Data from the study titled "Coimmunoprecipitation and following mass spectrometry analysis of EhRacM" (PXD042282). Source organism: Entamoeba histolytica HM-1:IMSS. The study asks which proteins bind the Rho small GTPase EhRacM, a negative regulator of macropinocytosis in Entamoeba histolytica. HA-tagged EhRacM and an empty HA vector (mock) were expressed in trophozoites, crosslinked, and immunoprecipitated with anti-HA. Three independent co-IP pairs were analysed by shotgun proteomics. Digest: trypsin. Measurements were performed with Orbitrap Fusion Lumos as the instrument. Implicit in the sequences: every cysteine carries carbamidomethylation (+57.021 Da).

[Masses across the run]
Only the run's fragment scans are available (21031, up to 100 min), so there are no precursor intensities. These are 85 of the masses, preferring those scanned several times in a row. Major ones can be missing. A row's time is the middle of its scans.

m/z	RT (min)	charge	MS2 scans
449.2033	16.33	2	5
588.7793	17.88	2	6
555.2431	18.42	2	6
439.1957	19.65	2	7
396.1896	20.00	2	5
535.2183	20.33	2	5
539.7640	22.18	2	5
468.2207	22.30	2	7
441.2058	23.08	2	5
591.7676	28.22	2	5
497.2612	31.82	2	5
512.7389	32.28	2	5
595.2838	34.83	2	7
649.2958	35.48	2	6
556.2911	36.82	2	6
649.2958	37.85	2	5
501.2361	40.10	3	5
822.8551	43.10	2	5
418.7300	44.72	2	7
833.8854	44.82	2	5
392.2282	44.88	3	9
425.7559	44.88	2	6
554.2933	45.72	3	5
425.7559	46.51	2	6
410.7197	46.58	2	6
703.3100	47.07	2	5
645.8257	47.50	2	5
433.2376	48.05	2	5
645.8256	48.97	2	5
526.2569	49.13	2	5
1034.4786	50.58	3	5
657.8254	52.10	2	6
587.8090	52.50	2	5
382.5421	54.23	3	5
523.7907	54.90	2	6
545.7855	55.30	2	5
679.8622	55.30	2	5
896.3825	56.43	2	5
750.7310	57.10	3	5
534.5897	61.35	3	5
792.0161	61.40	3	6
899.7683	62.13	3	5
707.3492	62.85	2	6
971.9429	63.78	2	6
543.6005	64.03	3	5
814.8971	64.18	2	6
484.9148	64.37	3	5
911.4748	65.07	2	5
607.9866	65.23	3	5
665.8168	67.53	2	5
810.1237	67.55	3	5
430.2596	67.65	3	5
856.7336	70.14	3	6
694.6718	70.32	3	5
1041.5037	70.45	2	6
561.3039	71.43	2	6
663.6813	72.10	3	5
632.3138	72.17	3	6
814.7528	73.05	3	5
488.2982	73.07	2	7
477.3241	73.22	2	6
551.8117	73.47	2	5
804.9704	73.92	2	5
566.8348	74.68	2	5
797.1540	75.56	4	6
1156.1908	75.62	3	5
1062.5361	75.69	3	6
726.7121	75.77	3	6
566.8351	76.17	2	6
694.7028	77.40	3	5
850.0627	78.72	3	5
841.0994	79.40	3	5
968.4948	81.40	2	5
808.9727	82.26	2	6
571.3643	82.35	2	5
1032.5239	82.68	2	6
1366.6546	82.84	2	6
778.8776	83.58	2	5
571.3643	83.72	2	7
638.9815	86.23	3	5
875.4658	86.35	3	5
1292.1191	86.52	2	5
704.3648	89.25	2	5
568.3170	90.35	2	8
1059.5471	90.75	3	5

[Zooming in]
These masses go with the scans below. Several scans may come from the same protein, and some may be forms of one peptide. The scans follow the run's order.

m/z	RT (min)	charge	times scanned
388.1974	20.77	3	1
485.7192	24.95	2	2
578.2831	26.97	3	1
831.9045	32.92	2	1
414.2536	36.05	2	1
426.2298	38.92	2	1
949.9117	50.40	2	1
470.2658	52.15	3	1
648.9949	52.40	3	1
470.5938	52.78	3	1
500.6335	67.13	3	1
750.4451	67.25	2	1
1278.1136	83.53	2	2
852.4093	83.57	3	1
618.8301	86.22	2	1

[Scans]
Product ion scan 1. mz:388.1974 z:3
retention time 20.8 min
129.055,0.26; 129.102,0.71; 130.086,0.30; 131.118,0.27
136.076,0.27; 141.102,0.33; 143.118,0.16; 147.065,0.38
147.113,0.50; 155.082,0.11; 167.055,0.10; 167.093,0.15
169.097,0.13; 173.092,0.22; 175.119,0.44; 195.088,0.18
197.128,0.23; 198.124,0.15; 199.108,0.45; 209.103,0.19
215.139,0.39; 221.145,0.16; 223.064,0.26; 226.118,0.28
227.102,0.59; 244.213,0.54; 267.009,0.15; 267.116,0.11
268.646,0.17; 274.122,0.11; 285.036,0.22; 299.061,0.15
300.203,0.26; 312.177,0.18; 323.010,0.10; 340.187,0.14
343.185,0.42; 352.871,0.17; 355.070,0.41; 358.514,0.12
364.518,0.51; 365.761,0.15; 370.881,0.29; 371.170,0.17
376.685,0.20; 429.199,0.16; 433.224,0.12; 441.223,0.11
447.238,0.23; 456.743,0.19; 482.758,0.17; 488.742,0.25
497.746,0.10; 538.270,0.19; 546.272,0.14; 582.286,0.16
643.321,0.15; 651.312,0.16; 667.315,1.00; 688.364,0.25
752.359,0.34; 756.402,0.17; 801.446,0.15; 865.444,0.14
Peptide matches:
  APELTDNM[+15.9949]KK: 0.99
Fragment ions: 129.102 is y1-H2O, 130.086 is y1-NH3, 141.102 is a2, 147.113 is y1, 169.097 is b2, 268.646 is y4²⁺, 364.518 is y9³⁺, 376.685 is y6²⁺, 433.224 is y7²⁺, 488.742 is y8-H2O²⁺, 497.746 is y8²⁺, 546.272 is y9²⁺, 651.312 is y5, 688.364 is y6-CH4SO, 752.359 is y6, 801.446 is y7-CH4SO, 865.444 is y7

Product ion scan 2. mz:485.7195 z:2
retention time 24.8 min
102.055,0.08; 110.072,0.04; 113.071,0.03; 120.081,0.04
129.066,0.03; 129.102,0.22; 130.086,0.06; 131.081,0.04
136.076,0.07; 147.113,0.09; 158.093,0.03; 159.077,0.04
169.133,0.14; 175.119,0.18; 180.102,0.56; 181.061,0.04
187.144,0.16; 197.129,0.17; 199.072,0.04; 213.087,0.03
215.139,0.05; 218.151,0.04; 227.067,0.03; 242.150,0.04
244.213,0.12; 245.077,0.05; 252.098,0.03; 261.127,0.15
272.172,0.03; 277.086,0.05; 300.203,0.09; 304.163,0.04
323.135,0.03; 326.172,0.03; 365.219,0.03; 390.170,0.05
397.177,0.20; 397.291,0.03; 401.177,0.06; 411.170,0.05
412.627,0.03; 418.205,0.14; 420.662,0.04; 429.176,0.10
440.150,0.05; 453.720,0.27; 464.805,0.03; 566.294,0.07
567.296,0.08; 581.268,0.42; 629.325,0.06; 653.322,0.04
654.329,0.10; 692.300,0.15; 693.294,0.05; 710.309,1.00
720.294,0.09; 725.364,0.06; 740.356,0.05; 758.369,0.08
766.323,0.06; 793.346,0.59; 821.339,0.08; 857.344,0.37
Peptide matches:
  IM[+15.9949]EYNER: 0.99
Fragment ions: 102.055 is imm(E), 136.076 is imm(Y), 158.093 is y1-NH3, 175.119 is y1, 197.129 is b2-CH4SO, 261.127 is b2, 304.163 is y2, 326.172 is b3-CH4SO, 390.170 is b3, 397.177 is y6-CH4SO²⁺, 401.177 is y3-NH3, 418.205 is y3, 420.662 is y6-NH3²⁺, 429.176 is y6²⁺, 440.150 is M[+15.9949]EY internal, 453.720 is parent-CH4SO²⁺, 581.268 is y4, 692.300 is y5-H2O, 710.309 is y5, 793.346 is y6-CH4SO, 857.344 is y6

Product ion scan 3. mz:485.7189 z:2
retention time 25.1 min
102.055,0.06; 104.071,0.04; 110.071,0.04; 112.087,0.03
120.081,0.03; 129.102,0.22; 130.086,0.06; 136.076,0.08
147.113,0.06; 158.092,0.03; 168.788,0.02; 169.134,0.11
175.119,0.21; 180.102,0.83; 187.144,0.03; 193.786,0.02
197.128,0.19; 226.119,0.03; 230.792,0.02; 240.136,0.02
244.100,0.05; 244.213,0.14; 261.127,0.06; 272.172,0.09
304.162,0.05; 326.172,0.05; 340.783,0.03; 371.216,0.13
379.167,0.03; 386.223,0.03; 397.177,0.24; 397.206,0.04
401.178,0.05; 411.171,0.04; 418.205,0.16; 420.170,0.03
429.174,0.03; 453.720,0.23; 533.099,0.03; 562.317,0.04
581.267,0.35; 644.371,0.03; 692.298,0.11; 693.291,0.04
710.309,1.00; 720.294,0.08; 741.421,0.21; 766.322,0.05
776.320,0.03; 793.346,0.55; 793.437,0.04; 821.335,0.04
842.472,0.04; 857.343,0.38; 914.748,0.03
The same precursor as scan 2 and at about the same time. Shared peaks include that scan's b2, y1, y2, y3, y4, y5, y6 and y6²⁺.
Peptide matches:
  IM[+15.9949]EYNER: 0.99
Fragment ions: 102.055 is imm(E), 112.087 is imm(R-NH3), 136.076 is imm(Y), 158.092 is y1-NH3, 175.119 is y1, 197.128 is b2-CH4SO, 261.127 is b2, 304.162 is y2, 326.172 is b3-CH4SO, 397.177 is y6-CH4SO²⁺, 401.178 is y3-NH3, 418.205 is y3, 420.170 is y6-H2O²⁺, 429.174 is y6²⁺, 453.720 is parent-CH4SO²⁺, 581.267 is y4, 692.298 is y5-H2O, 693.291 is y5-NH3, 710.309 is y5, 793.346 is y6-CH4SO, 857.343 is y6

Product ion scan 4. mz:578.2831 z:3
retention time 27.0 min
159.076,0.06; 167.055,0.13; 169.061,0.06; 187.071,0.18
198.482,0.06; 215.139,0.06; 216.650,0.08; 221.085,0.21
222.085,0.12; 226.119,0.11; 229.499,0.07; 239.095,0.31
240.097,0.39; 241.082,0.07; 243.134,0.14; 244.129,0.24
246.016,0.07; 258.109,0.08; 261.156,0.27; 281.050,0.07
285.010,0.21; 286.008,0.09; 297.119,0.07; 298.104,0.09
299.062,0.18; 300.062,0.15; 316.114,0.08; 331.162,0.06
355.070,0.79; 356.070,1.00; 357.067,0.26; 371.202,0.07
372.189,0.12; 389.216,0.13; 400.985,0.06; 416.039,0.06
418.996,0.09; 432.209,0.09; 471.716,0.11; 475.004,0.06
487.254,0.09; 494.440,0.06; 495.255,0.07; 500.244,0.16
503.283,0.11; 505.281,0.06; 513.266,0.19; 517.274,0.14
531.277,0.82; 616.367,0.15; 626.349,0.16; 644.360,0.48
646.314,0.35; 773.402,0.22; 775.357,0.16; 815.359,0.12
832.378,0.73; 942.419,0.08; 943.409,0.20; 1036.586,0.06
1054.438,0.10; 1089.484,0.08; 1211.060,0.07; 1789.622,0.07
Peptide matches:
  KDSTVIEQGEEQQNK: 0.99
Fragment ions: 159.076 is GE-CO internal, 169.061 is GE-H2O internal, 187.071 is GE internal, 215.139 is IE-CO internal, 226.119 is b2-H2O, 240.097 is EQ-H2O internal, 243.134 is IE internal, 244.129 is b2, 258.109 is EQ internal, 261.156 is y2, 298.104 is GEE-H2O internal, 316.114 is GEE internal, 331.162 is b3, 371.202 is y3-H2O, 372.189 is y3-NH3, 389.216 is y3, 432.209 is b4, 471.716 is y8-H2O²⁺, 500.244 is y4-NH3, 503.283 is a5, 513.266 is b5-H2O, 517.274 is y4, 531.277 is b5, 616.367 is a6, 626.349 is b6-H2O, 644.360 is b6, 646.314 is y5, 773.402 is b7, 775.357 is y6, 815.359 is y7-NH3, 832.378 is y7, 942.419 is y8-H2O, 943.409 is y8-NH3, 1089.484 is y9

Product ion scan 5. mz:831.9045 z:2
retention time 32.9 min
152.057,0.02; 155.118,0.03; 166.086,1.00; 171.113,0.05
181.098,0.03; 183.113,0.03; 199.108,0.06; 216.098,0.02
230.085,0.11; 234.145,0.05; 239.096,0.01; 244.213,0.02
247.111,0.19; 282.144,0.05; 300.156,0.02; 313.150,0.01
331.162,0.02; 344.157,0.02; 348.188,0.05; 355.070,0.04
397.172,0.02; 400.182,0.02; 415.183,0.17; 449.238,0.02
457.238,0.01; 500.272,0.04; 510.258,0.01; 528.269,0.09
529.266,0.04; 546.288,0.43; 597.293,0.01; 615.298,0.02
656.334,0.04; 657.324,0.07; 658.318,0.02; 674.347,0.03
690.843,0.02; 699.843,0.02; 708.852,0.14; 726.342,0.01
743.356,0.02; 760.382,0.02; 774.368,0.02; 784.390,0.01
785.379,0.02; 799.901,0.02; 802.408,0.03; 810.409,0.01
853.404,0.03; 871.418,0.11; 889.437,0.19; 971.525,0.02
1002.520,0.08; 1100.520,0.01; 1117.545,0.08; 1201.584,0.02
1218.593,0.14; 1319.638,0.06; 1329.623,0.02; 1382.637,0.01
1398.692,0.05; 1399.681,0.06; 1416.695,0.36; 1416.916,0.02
Peptide matches:
  VM[+15.9949]PTTDISQQPTNSK: 0.99
Fragment ions: 171.113 is PT-CO internal, 181.098 is PT-H2O internal, 183.113 is b2-CH4SO, 199.108 is PT internal, 216.098 is SQ internal, 234.145 is y2, 247.111 is b2, 282.144 is PTT-H2O internal, 300.156 is PTT internal, 313.150 is PTN internal, 331.162 is y3-NH3, 344.157 is SQQ internal, 348.188 is y3, 400.182 is PTNS internal, 415.183 is PTTD internal, 449.238 is y4, 457.238 is ISQQ internal, 528.269 is PTTDI internal, 529.266 is y5-NH3, 546.288 is y5, 615.298 is PTTDIS internal, 656.334 is y6-H2O, 657.324 is y6-NH3, 674.347 is y6, 699.843 is y13-H2O²⁺, 708.852 is y13²⁺, 774.368 is b7, 784.390 is y7-H2O, 785.379 is y7-NH3, 799.901 is parent-CH4SO²⁺, 802.408 is y7, 889.437 is y8, 1002.520 is y9, 1100.520 is y10-NH3, 1117.545 is y10, 1218.593 is y11, 1319.638 is y12, 1398.692 is y13-H2O, 1399.681 is y13-NH3, 1416.695 is y13

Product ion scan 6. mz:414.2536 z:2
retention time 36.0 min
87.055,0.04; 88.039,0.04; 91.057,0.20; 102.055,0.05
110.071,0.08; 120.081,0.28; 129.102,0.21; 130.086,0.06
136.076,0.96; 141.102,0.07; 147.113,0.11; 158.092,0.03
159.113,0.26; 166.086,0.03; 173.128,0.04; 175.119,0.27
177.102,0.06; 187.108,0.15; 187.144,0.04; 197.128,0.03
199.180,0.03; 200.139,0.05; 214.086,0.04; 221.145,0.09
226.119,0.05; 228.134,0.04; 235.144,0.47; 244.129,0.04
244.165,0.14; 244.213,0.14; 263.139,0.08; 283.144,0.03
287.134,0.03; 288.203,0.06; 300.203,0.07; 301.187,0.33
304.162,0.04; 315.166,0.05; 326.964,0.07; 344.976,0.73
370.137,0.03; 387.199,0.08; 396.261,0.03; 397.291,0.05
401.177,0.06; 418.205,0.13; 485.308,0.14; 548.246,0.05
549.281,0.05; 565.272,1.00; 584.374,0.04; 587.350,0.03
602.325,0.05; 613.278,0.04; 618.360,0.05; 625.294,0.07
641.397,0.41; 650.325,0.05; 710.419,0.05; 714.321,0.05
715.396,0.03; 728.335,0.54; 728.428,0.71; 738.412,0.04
Peptide matches:
  VSGVALGPK: 0.99
Fragment ions: 129.102 is y1-H2O, 130.086 is y1-NH3, 147.113 is y1, 159.113 is a2, 187.108 is b2, 226.119 is b3-H2O, 228.134 is GVA internal, 244.129 is b3, 244.165 is y2, 301.187 is y3, 315.166 is SGVA internal, 396.261 is y4-H2O, 485.308 is y5, 584.374 is y6, 641.397 is y7, 710.419 is y8-H2O, 728.428 is y8

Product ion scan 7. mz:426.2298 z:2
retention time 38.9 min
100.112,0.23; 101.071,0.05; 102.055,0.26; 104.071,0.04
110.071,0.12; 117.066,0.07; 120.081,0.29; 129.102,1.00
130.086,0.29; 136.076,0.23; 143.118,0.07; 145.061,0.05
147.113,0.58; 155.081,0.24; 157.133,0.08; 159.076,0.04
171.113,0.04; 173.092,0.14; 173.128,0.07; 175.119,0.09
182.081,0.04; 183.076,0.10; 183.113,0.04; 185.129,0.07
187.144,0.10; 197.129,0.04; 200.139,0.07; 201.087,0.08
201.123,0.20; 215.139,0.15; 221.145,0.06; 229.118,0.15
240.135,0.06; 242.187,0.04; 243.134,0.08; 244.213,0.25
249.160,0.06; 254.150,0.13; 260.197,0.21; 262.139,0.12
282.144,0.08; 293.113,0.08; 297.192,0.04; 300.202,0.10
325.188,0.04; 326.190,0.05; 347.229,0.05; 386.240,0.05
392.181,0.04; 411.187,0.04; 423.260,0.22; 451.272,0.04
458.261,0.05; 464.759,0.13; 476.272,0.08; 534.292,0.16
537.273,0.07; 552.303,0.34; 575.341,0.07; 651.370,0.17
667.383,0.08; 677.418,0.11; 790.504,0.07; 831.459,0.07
Peptide matches:
  EAVEYLK: 0.99
Fragment ions: 102.055 is a1, 129.102 is y1-H2O, 130.086 is y1-NH3, 136.076 is imm(Y), 147.113 is y1, 173.092 is a2, 183.076 is b2-H2O, 201.087 is b2, 242.187 is y2-H2O, 260.197 is y2, 282.144 is b3-H2O, 326.190 is y5²⁺, 392.181 is VEY internal, 411.187 is b4-H2O, 423.260 is y3, 534.292 is y4-H2O, 552.303 is y4, 651.370 is y5

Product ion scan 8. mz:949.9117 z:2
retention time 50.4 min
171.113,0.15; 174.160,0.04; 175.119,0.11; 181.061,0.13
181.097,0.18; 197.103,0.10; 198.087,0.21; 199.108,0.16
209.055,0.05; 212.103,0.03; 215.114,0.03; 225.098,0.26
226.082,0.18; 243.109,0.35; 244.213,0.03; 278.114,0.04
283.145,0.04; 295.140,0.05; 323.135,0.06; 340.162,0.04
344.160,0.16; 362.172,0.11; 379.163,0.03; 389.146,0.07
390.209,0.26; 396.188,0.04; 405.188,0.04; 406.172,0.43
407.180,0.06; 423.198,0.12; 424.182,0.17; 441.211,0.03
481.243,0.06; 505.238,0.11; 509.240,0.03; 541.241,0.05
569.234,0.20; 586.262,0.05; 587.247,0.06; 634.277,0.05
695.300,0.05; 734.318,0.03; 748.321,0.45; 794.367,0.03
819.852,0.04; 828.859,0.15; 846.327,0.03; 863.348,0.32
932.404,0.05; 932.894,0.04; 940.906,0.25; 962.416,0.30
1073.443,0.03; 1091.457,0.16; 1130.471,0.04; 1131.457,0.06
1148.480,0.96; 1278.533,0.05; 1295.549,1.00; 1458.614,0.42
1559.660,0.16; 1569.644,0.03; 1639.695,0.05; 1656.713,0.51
Peptide matches:
  QNPTYFGEVDNEDSQR: 0.99
Fragment ions: 171.113 is PT-CO internal, 175.119 is y1, 181.097 is PT-H2O internal, 199.108 is PT internal, 212.103 is NP internal, 215.114 is a2, 225.098 is b2-H2O, 226.082 is b2-NH3, 243.109 is b2, 323.135 is b3-NH3, 340.162 is b3, 344.160 is PTY-H2O internal, 362.172 is PTY internal, 390.209 is y3, 423.198 is b4-H2O, 424.182 is b4-NH3, 441.211 is b4, 505.238 is y4, 509.240 is PTYF internal, 586.262 is b5-H2O, 587.247 is b5-NH3, 634.277 is y5, 695.300 is PTYFGE internal, 734.318 is b6-NH3, 748.321 is y6, 819.852 is y14-H2O²⁺, 828.859 is y14²⁺, 846.327 is y7-NH3, 863.348 is y7, 940.906 is parent-H2O²⁺, 962.416 is y8, 1073.443 is y9-H2O, 1091.457 is y9, 1130.471 is y10-H2O, 1131.457 is y10-NH3, 1148.480 is y10, 1278.533 is y11-NH3, 1295.549 is y11, 1458.614 is y12, 1559.660 is y13, 1639.695 is y14-NH3, 1656.713 is y14

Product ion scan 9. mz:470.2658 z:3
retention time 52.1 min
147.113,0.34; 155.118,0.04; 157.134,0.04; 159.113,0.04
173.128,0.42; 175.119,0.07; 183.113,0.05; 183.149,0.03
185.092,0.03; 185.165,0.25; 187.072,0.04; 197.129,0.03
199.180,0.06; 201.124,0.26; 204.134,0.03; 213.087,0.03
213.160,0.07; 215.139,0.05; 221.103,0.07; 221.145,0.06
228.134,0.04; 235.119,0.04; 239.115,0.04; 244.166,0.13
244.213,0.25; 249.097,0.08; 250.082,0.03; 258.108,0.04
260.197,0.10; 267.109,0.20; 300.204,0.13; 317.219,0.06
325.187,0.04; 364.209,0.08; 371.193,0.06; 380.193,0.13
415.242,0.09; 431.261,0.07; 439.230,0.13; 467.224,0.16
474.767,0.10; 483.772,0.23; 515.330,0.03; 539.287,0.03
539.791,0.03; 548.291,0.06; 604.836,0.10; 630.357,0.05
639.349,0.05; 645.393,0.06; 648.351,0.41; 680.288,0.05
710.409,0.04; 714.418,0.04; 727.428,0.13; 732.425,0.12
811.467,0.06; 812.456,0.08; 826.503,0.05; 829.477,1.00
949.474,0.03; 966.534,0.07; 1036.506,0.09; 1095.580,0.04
Peptide matches:
  LSLEHPSTLNGLK: 0.99
Fragment ions: 147.113 is y1, 159.113 is y3²⁺, 173.128 is a2, 183.113 is b2-H2O, 185.092 is PS internal, 197.129 is TL-H2O internal, 201.124 is b2, 215.139 is TL internal, 228.134 is LN internal, 235.119 is HP internal, 239.115 is EH-CO internal, 249.097 is EH-H2O internal, 260.197 is y2, 267.109 is EH internal, 317.219 is y3, 380.193 is LEH internal, 415.242 is y8²⁺, 431.261 is y4, 467.224 is SLEH internal, 474.767 is y9-H2O²⁺, 483.772 is y9²⁺, 539.287 is y10-H2O²⁺, 539.791 is y10-H2O²⁺ iso1, 548.291 is y10²⁺, 604.836 is y11²⁺, 639.349 is y12-H2O²⁺, 645.393 is y6, 648.351 is y12²⁺, 714.418 is y7-H2O, 732.425 is y7, 811.467 is y8-H2O, 812.456 is y8-NH3, 829.477 is y8, 966.534 is y9, 1095.580 is y10

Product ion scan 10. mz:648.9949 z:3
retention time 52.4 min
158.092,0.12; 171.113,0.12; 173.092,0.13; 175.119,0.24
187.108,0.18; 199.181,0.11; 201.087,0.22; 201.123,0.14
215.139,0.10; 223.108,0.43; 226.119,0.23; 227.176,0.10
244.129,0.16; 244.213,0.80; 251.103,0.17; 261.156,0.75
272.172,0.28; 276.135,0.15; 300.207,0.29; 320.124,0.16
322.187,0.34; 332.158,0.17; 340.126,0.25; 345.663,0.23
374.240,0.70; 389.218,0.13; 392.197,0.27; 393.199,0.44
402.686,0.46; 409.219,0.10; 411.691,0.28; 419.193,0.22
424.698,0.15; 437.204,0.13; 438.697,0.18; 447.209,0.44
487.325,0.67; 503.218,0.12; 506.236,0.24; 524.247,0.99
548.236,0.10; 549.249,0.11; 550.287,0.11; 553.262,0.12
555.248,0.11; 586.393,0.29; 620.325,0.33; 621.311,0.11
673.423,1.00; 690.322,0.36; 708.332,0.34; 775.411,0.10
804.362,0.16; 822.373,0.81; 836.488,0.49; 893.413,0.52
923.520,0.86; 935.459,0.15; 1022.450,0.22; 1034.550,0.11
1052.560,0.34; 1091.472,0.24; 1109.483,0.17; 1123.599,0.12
Peptide matches:
  LAHSDPSNAESYSVILNK: 0.99
Fragment ions: 173.092 is AE-CO internal, 187.108 is SV internal, 199.181 is IL-CO internal, 201.087 is AE internal, 223.108 is SY-CO internal, 227.176 is IL internal, 244.129 is y2-NH3, 251.103 is SY internal, 261.156 is y2, 322.187 is b3, 340.126 is HSD internal, 345.663 is b7-H2O²⁺, 374.240 is y3, 402.686 is b8-H2O²⁺, 409.219 is b4, 411.691 is b8²⁺, 437.204 is SYSV internal, 438.697 is b9-NH3²⁺, 447.209 is b9²⁺, 487.325 is y4, 503.218 is b10-NH3²⁺, 506.236 is b5-H2O, 524.247 is b5, 555.248 is b11²⁺, 586.393 is y5, 673.423 is y6, 690.322 is b7-H2O, 708.332 is b7, 804.362 is b8-H2O, 822.373 is b8, 836.488 is y7, 893.413 is b9, 923.520 is y8, 1022.450 is b10, 1034.550 is y9-H2O, 1052.560 is y9, 1091.472 is b11-H2O, 1109.483 is b11, 1123.599 is y10

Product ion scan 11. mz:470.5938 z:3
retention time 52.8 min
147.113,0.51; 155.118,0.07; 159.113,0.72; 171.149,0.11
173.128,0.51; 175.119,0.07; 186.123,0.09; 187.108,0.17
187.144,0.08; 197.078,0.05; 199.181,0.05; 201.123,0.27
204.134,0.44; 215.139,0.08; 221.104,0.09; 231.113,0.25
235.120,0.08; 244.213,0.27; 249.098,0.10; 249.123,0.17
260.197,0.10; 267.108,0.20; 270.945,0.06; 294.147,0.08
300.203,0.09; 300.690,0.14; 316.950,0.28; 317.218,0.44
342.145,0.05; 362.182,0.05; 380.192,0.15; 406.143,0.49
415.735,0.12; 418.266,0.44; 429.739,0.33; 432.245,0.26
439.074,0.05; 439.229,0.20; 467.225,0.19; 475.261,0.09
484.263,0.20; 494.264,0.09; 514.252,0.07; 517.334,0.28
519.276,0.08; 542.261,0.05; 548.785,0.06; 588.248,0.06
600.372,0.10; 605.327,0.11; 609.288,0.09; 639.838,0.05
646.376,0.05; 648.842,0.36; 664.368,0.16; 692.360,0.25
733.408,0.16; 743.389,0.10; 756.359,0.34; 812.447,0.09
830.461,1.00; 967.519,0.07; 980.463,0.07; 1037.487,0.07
Compared with scan 9, the neutral mass is about 0.98 Da heavier. Recurring here: scan 9's b2, y1, y2, y3 and y3²⁺. Shifted by that mass, divided by the ion's charge: that scan's y4 to 432.245, y6 to 646.376, y7 to 733.408, y8 to 830.461, y8²⁺ to 415.735.
Peptide matches:
  LSLEHPSTLN[+0.9840]GLK: 0.99
Fragment ions: 147.113 is y1, 159.113 is y3²⁺, 173.128 is a2, 187.144 is TL-CO internal, 201.123 is b2, 215.139 is TL internal, 235.120 is HP internal, 249.098 is EH-H2O internal, 260.197 is y2, 267.108 is EH internal, 317.218 is y3, 362.182 is LEH-H2O internal, 380.192 is LEH internal, 415.735 is y8²⁺, 432.245 is y4, 467.225 is SLEH internal, 475.261 is y9-H2O²⁺, 484.263 is y9²⁺, 514.252 is PSTLN[+0.9840] internal, 548.785 is y10²⁺, 605.327 is y11²⁺, 639.838 is y12-H2O²⁺, 646.376 is y6, 648.842 is y12²⁺, 733.408 is y7, 812.447 is y8-H2O, 830.461 is y8, 967.519 is y9

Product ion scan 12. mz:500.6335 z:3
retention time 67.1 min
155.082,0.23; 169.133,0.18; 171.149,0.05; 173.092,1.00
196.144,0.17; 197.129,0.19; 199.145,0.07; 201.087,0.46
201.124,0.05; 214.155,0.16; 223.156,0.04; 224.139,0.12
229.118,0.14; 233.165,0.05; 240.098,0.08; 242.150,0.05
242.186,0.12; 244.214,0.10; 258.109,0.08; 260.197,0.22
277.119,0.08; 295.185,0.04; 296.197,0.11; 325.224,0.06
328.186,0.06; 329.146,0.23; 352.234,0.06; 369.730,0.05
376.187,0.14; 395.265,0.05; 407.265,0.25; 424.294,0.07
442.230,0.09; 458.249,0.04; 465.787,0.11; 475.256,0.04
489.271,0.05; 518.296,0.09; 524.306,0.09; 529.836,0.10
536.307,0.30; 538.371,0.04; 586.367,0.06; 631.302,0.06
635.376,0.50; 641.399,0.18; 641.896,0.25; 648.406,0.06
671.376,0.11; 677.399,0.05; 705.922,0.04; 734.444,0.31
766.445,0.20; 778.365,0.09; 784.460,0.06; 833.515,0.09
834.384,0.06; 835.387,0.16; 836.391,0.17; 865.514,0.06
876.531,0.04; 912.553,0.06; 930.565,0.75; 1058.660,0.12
Peptide matches:
  AEQIKPVVVEFLK: 0.99
Fragment ions: 169.133 is PV-CO internal, 171.149 is VV-CO internal, 173.092 is a2, 197.129 is PV internal, 199.145 is VV internal, 201.087 is b2, 201.124 is VE-CO internal, 214.155 is QI-CO internal, 229.118 is VE internal, 240.098 is EQ-H2O internal, 242.150 is QI internal, 242.186 is y2-H2O, 258.109 is EQ internal, 260.197 is y2, 277.119 is EF internal, 296.197 is PVV internal, 325.224 is KPV internal, 328.186 is VVE internal, 329.146 is b3, 376.187 is VEF internal, 395.265 is PVVV internal, 407.265 is y3, 424.294 is KPVV internal, 442.230 is b4, 465.787 is y8²⁺, 475.256 is VVEF internal, 489.271 is VEFL internal, 518.296 is y4-H2O, 524.306 is PVVVE internal, 529.836 is y9²⁺, 536.307 is y4, 635.376 is y5, 641.399 is y11-H2O²⁺, 641.896 is y11-NH3²⁺, 671.376 is PVVVEF internal, 677.399 is b12²⁺, 705.922 is y12-H2O²⁺, 734.444 is y6, 766.445 is b7, 833.515 is y7, 865.514 is b8, 912.553 is y8-H2O, 930.565 is y8, 1058.660 is y9

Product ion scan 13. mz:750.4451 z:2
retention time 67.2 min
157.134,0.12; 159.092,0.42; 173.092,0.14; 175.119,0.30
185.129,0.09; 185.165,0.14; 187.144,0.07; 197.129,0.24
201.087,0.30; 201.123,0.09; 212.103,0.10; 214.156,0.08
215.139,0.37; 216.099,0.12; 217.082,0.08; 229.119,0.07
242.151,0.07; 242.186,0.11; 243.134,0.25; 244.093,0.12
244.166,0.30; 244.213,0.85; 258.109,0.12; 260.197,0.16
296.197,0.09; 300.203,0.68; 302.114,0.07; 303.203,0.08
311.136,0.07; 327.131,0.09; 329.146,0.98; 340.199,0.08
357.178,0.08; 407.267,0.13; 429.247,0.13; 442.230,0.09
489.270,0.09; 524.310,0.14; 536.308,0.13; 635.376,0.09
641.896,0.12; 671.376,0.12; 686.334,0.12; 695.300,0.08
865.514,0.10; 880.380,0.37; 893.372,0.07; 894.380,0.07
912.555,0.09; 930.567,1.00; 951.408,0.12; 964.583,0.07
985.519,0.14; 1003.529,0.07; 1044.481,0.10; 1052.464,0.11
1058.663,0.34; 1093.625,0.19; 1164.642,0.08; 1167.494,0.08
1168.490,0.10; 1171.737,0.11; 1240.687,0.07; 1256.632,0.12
The same neutral mass as scan 12, at another charge and at about the same time. Shared peaks include that scan's b4, b8, y2, y3, y4, y5, y8 and y9.
Peptide matches:
  AEQIKPVVVEFLK: 0.99
Fragment ions: 173.092 is a2, 201.087 is b2, 242.186 is y2-H2O, 260.197 is y2, 296.197 is PVV internal, 311.136 is b3-H2O, 329.146 is b3, 407.267 is y3, 442.230 is b4, 489.270 is VEFL internal, 524.310 is PVVVE internal, 536.308 is y4, 635.376 is y5, 641.896 is y11-NH3²⁺, 671.376 is PVVVEF internal, 865.514 is b8, 912.555 is y8-H2O, 930.567 is y8, 964.583 is b9, 1058.663 is y9, 1093.625 is b10, 1171.737 is y10, 1240.687 is b11

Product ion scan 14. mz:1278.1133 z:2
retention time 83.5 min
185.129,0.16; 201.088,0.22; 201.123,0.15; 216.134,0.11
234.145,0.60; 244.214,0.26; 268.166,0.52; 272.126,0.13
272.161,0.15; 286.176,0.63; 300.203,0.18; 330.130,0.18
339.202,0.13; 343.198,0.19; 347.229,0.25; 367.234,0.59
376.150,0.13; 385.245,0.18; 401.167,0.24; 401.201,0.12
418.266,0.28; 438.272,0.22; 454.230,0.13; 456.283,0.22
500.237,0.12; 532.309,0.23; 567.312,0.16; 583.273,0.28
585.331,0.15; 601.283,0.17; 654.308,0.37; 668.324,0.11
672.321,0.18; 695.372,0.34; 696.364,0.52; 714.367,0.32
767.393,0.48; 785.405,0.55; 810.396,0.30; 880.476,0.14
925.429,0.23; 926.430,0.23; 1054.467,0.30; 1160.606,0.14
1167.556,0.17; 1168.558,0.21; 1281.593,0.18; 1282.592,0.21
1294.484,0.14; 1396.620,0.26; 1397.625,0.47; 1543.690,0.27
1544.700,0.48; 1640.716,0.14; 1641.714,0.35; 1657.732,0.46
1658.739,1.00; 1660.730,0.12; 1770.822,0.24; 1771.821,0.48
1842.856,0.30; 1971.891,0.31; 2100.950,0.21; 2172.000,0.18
Peptide matches:
  AITVAEEAINFDNLEDDYNAISK: 0.99
Fragment ions: 185.129 is b2, 201.088 is AE internal, 201.123 is TV internal, 216.134 is y2-H2O, 234.145 is y2, 268.166 is b3-H2O, 272.161 is TVA internal, 286.176 is b3, 330.130 is AEE internal, 347.229 is y3, 367.234 is b4-H2O, 385.245 is b4, 401.167 is AEEA internal, 401.201 is TVAE internal, 418.266 is y4, 438.272 is b5-H2O, 456.283 is b5, 532.309 is y5, 567.312 is b6-H2O, 585.331 is b6, 695.372 is y6, 696.364 is b7-H2O, 714.367 is b7, 767.393 is b8-H2O, 785.405 is b8, 810.396 is y7, 880.476 is b9-H2O, 925.429 is y8, 926.430 is y8 iso1, 1054.467 is y9, 1167.556 is y10, 1168.558 is y10 iso1, 1281.593 is y11, 1282.592 is y11 iso1, 1396.620 is y12, 1543.690 is y13, 1544.700 is y13 iso1, 1640.716 is y14-NH3, 1657.732 is y14, 1770.822 is y15, 1771.821 is y15 iso1, 1842.856 is b17-H2O

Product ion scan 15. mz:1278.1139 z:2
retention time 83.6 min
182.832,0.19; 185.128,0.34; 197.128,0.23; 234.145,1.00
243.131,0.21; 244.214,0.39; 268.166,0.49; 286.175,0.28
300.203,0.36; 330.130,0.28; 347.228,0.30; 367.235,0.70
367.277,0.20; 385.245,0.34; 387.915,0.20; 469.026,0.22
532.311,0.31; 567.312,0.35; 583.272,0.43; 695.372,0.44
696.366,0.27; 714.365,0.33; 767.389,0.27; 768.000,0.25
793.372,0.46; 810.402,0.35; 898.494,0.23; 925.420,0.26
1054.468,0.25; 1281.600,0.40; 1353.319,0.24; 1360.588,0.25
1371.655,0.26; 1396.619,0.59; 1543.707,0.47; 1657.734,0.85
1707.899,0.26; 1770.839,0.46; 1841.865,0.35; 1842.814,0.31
The same precursor as scan 14 and at about the same time. Shared peaks include that scan's y7, y8, y9, y11, y12, y13, y14 and y15.
Peptide matches:
  AITVAEEAINFDNLEDDYNAISK: 0.99
Fragment ions: 185.128 is b2, 234.145 is y2, 268.166 is b3-H2O, 286.175 is b3, 330.130 is AEE internal, 347.228 is y3, 367.235 is b4-H2O, 385.245 is b4, 532.311 is y5, 567.312 is b6-H2O, 695.372 is y6, 696.366 is b7-H2O, 714.365 is b7, 767.389 is b8-H2O, 793.372 is y7-NH3, 810.402 is y7, 898.494 is b9, 925.420 is y8, 1054.468 is y9, 1281.600 is y11, 1371.655 is b13-NH3, 1396.619 is y12, 1543.707 is y13, 1657.734 is y14, 1770.839 is y15, 1841.865 is y16, 1842.814 is b17-H2O

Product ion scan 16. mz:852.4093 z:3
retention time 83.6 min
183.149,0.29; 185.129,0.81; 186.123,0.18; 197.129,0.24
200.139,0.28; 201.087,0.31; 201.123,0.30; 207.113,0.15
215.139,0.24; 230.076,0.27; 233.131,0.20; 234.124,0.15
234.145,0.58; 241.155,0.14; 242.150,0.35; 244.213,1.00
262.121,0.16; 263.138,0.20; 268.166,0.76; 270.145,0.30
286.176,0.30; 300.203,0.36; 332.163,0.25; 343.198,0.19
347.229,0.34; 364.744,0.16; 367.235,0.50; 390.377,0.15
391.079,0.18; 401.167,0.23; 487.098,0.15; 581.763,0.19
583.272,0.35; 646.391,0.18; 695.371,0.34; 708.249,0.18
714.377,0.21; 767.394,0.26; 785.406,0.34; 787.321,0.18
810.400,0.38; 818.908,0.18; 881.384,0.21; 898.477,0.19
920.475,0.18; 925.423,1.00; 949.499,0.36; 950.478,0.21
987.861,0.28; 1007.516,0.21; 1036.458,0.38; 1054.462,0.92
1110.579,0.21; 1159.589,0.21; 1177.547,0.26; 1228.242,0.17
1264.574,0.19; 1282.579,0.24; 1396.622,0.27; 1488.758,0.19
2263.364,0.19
The same neutral mass as scan 14, in a different charge state and at about the same time. The peaks in common include that scan's b8, y2, y3, y6, y7, y8, y9 and y12.
Peptide matches:
  AITVAEEAINFDNLEDDYNAISK: 0.99
Fragment ions: 185.129 is b2, 197.129 is IT-H2O internal, 201.087 is AE internal, 201.123 is y4-NH3²⁺, 215.139 is IT internal, 230.076 is DN internal, 234.145 is y2, 268.166 is b3-H2O, 286.176 is b3, 347.229 is y3, 367.235 is b4-H2O, 401.167 is AEEA internal, 695.371 is y6, 767.394 is b8-H2O, 785.406 is b8, 810.400 is y7, 898.477 is b9, 925.423 is y8, 1036.458 is y9-H2O, 1054.462 is y9, 1159.589 is b11, 1177.547 is y21-NH3²⁺, 1264.574 is y11-NH3, 1396.622 is y12

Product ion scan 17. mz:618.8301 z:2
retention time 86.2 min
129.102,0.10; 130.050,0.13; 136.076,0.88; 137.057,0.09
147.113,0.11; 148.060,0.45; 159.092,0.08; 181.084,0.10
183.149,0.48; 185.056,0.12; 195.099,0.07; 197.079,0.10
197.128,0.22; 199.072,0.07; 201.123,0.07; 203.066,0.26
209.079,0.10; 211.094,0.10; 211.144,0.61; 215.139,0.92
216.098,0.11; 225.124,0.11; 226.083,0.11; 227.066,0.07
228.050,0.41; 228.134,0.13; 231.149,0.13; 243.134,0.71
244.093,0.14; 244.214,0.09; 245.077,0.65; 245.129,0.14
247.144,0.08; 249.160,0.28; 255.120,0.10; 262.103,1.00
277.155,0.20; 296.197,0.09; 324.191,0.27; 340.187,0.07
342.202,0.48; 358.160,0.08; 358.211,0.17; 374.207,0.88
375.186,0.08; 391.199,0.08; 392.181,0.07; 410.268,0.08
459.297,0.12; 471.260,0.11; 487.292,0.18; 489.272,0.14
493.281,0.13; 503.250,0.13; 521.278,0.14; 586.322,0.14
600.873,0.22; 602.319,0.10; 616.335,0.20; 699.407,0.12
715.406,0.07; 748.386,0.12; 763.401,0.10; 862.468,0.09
Peptide matches:
  EIVFPIYINE: 0.99
Fragment ions: 130.050 is y1-H2O, 136.076 is imm(Y), 148.060 is y1, 183.149 is PI-CO internal, 211.144 is PI internal, 215.139 is a2, 225.124 is b2-H2O, 228.134 is IN internal, 243.134 is b2, 244.093 is y2-H2O, 245.077 is y2-NH3, 245.129 is FP internal, 247.144 is VF internal, 249.160 is IY-CO internal, 262.103 is y2, 277.155 is IY internal, 324.191 is b3-H2O, 342.202 is b3, 358.160 is y3-NH3, 358.211 is FPI internal, 374.207 is PIY internal, 375.186 is y3, 391.199 is YIN internal, 471.260 is b4-H2O, 487.292 is PIYI internal, 489.272 is b4, 521.278 is FPIY internal, 586.322 is b5, 699.407 is b6, 748.386 is y6, 862.468 is b7

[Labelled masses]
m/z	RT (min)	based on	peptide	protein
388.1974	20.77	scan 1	APELTDNM[+15.9949]KK	MIT domain protein (C4LYH7)
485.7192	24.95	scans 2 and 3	IM[+15.9949]EYNER	MIT domain protein (C4LYH7)
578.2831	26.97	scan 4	KDSTVIEQGEEQQNK	MIT domain protein (C4LYH7)
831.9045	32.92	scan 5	VM[+15.9949]PTTDISQQPTNSK	MIT domain protein (C4LYH7)
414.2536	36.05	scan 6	VSGVALGPK	MIT domain protein (C4LYH7)
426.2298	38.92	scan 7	EAVEYLK	MIT domain protein (C4LYH7)
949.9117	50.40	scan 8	QNPTYFGEVDNEDSQR	MIT domain protein (C4LYH7)
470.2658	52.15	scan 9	LSLEHPSTLNGLK	MIT domain protein (C4LYH7)
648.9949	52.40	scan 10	LAHSDPSNAESYSVILNK	MIT domain protein (C4LYH7)
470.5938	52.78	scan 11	LSLEHPSTLN[+0.9840]GLK	MIT domain protein (C4LYH7)
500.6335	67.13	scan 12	AEQIKPVVVEFLK	MIT domain protein (C4LYH7)
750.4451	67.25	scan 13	AEQIKPVVVEFLK	MIT domain protein (C4LYH7)
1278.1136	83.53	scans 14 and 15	AITVAEEAINFDNLEDDYNAISK	MIT domain protein (C4LYH7)
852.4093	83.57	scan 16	AITVAEEAINFDNLEDDYNAISK	MIT domain protein (C4LYH7)
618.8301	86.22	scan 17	EIVFPIYINE	MIT domain protein (C4LYH7)

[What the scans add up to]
- Scans 1, 2, 3, 4, 5, 6, 7, 8, 9, 10, 11, 12, 13, 14, 15, 16 and 17: 12 peptides of MIT domain protein (EHI_093860, C4LYH7). These scans cover residues 6-28, 31-62, 194-208, 218-232, 356-368, 409-418, 431-459 and 653-671 of its 671 residues.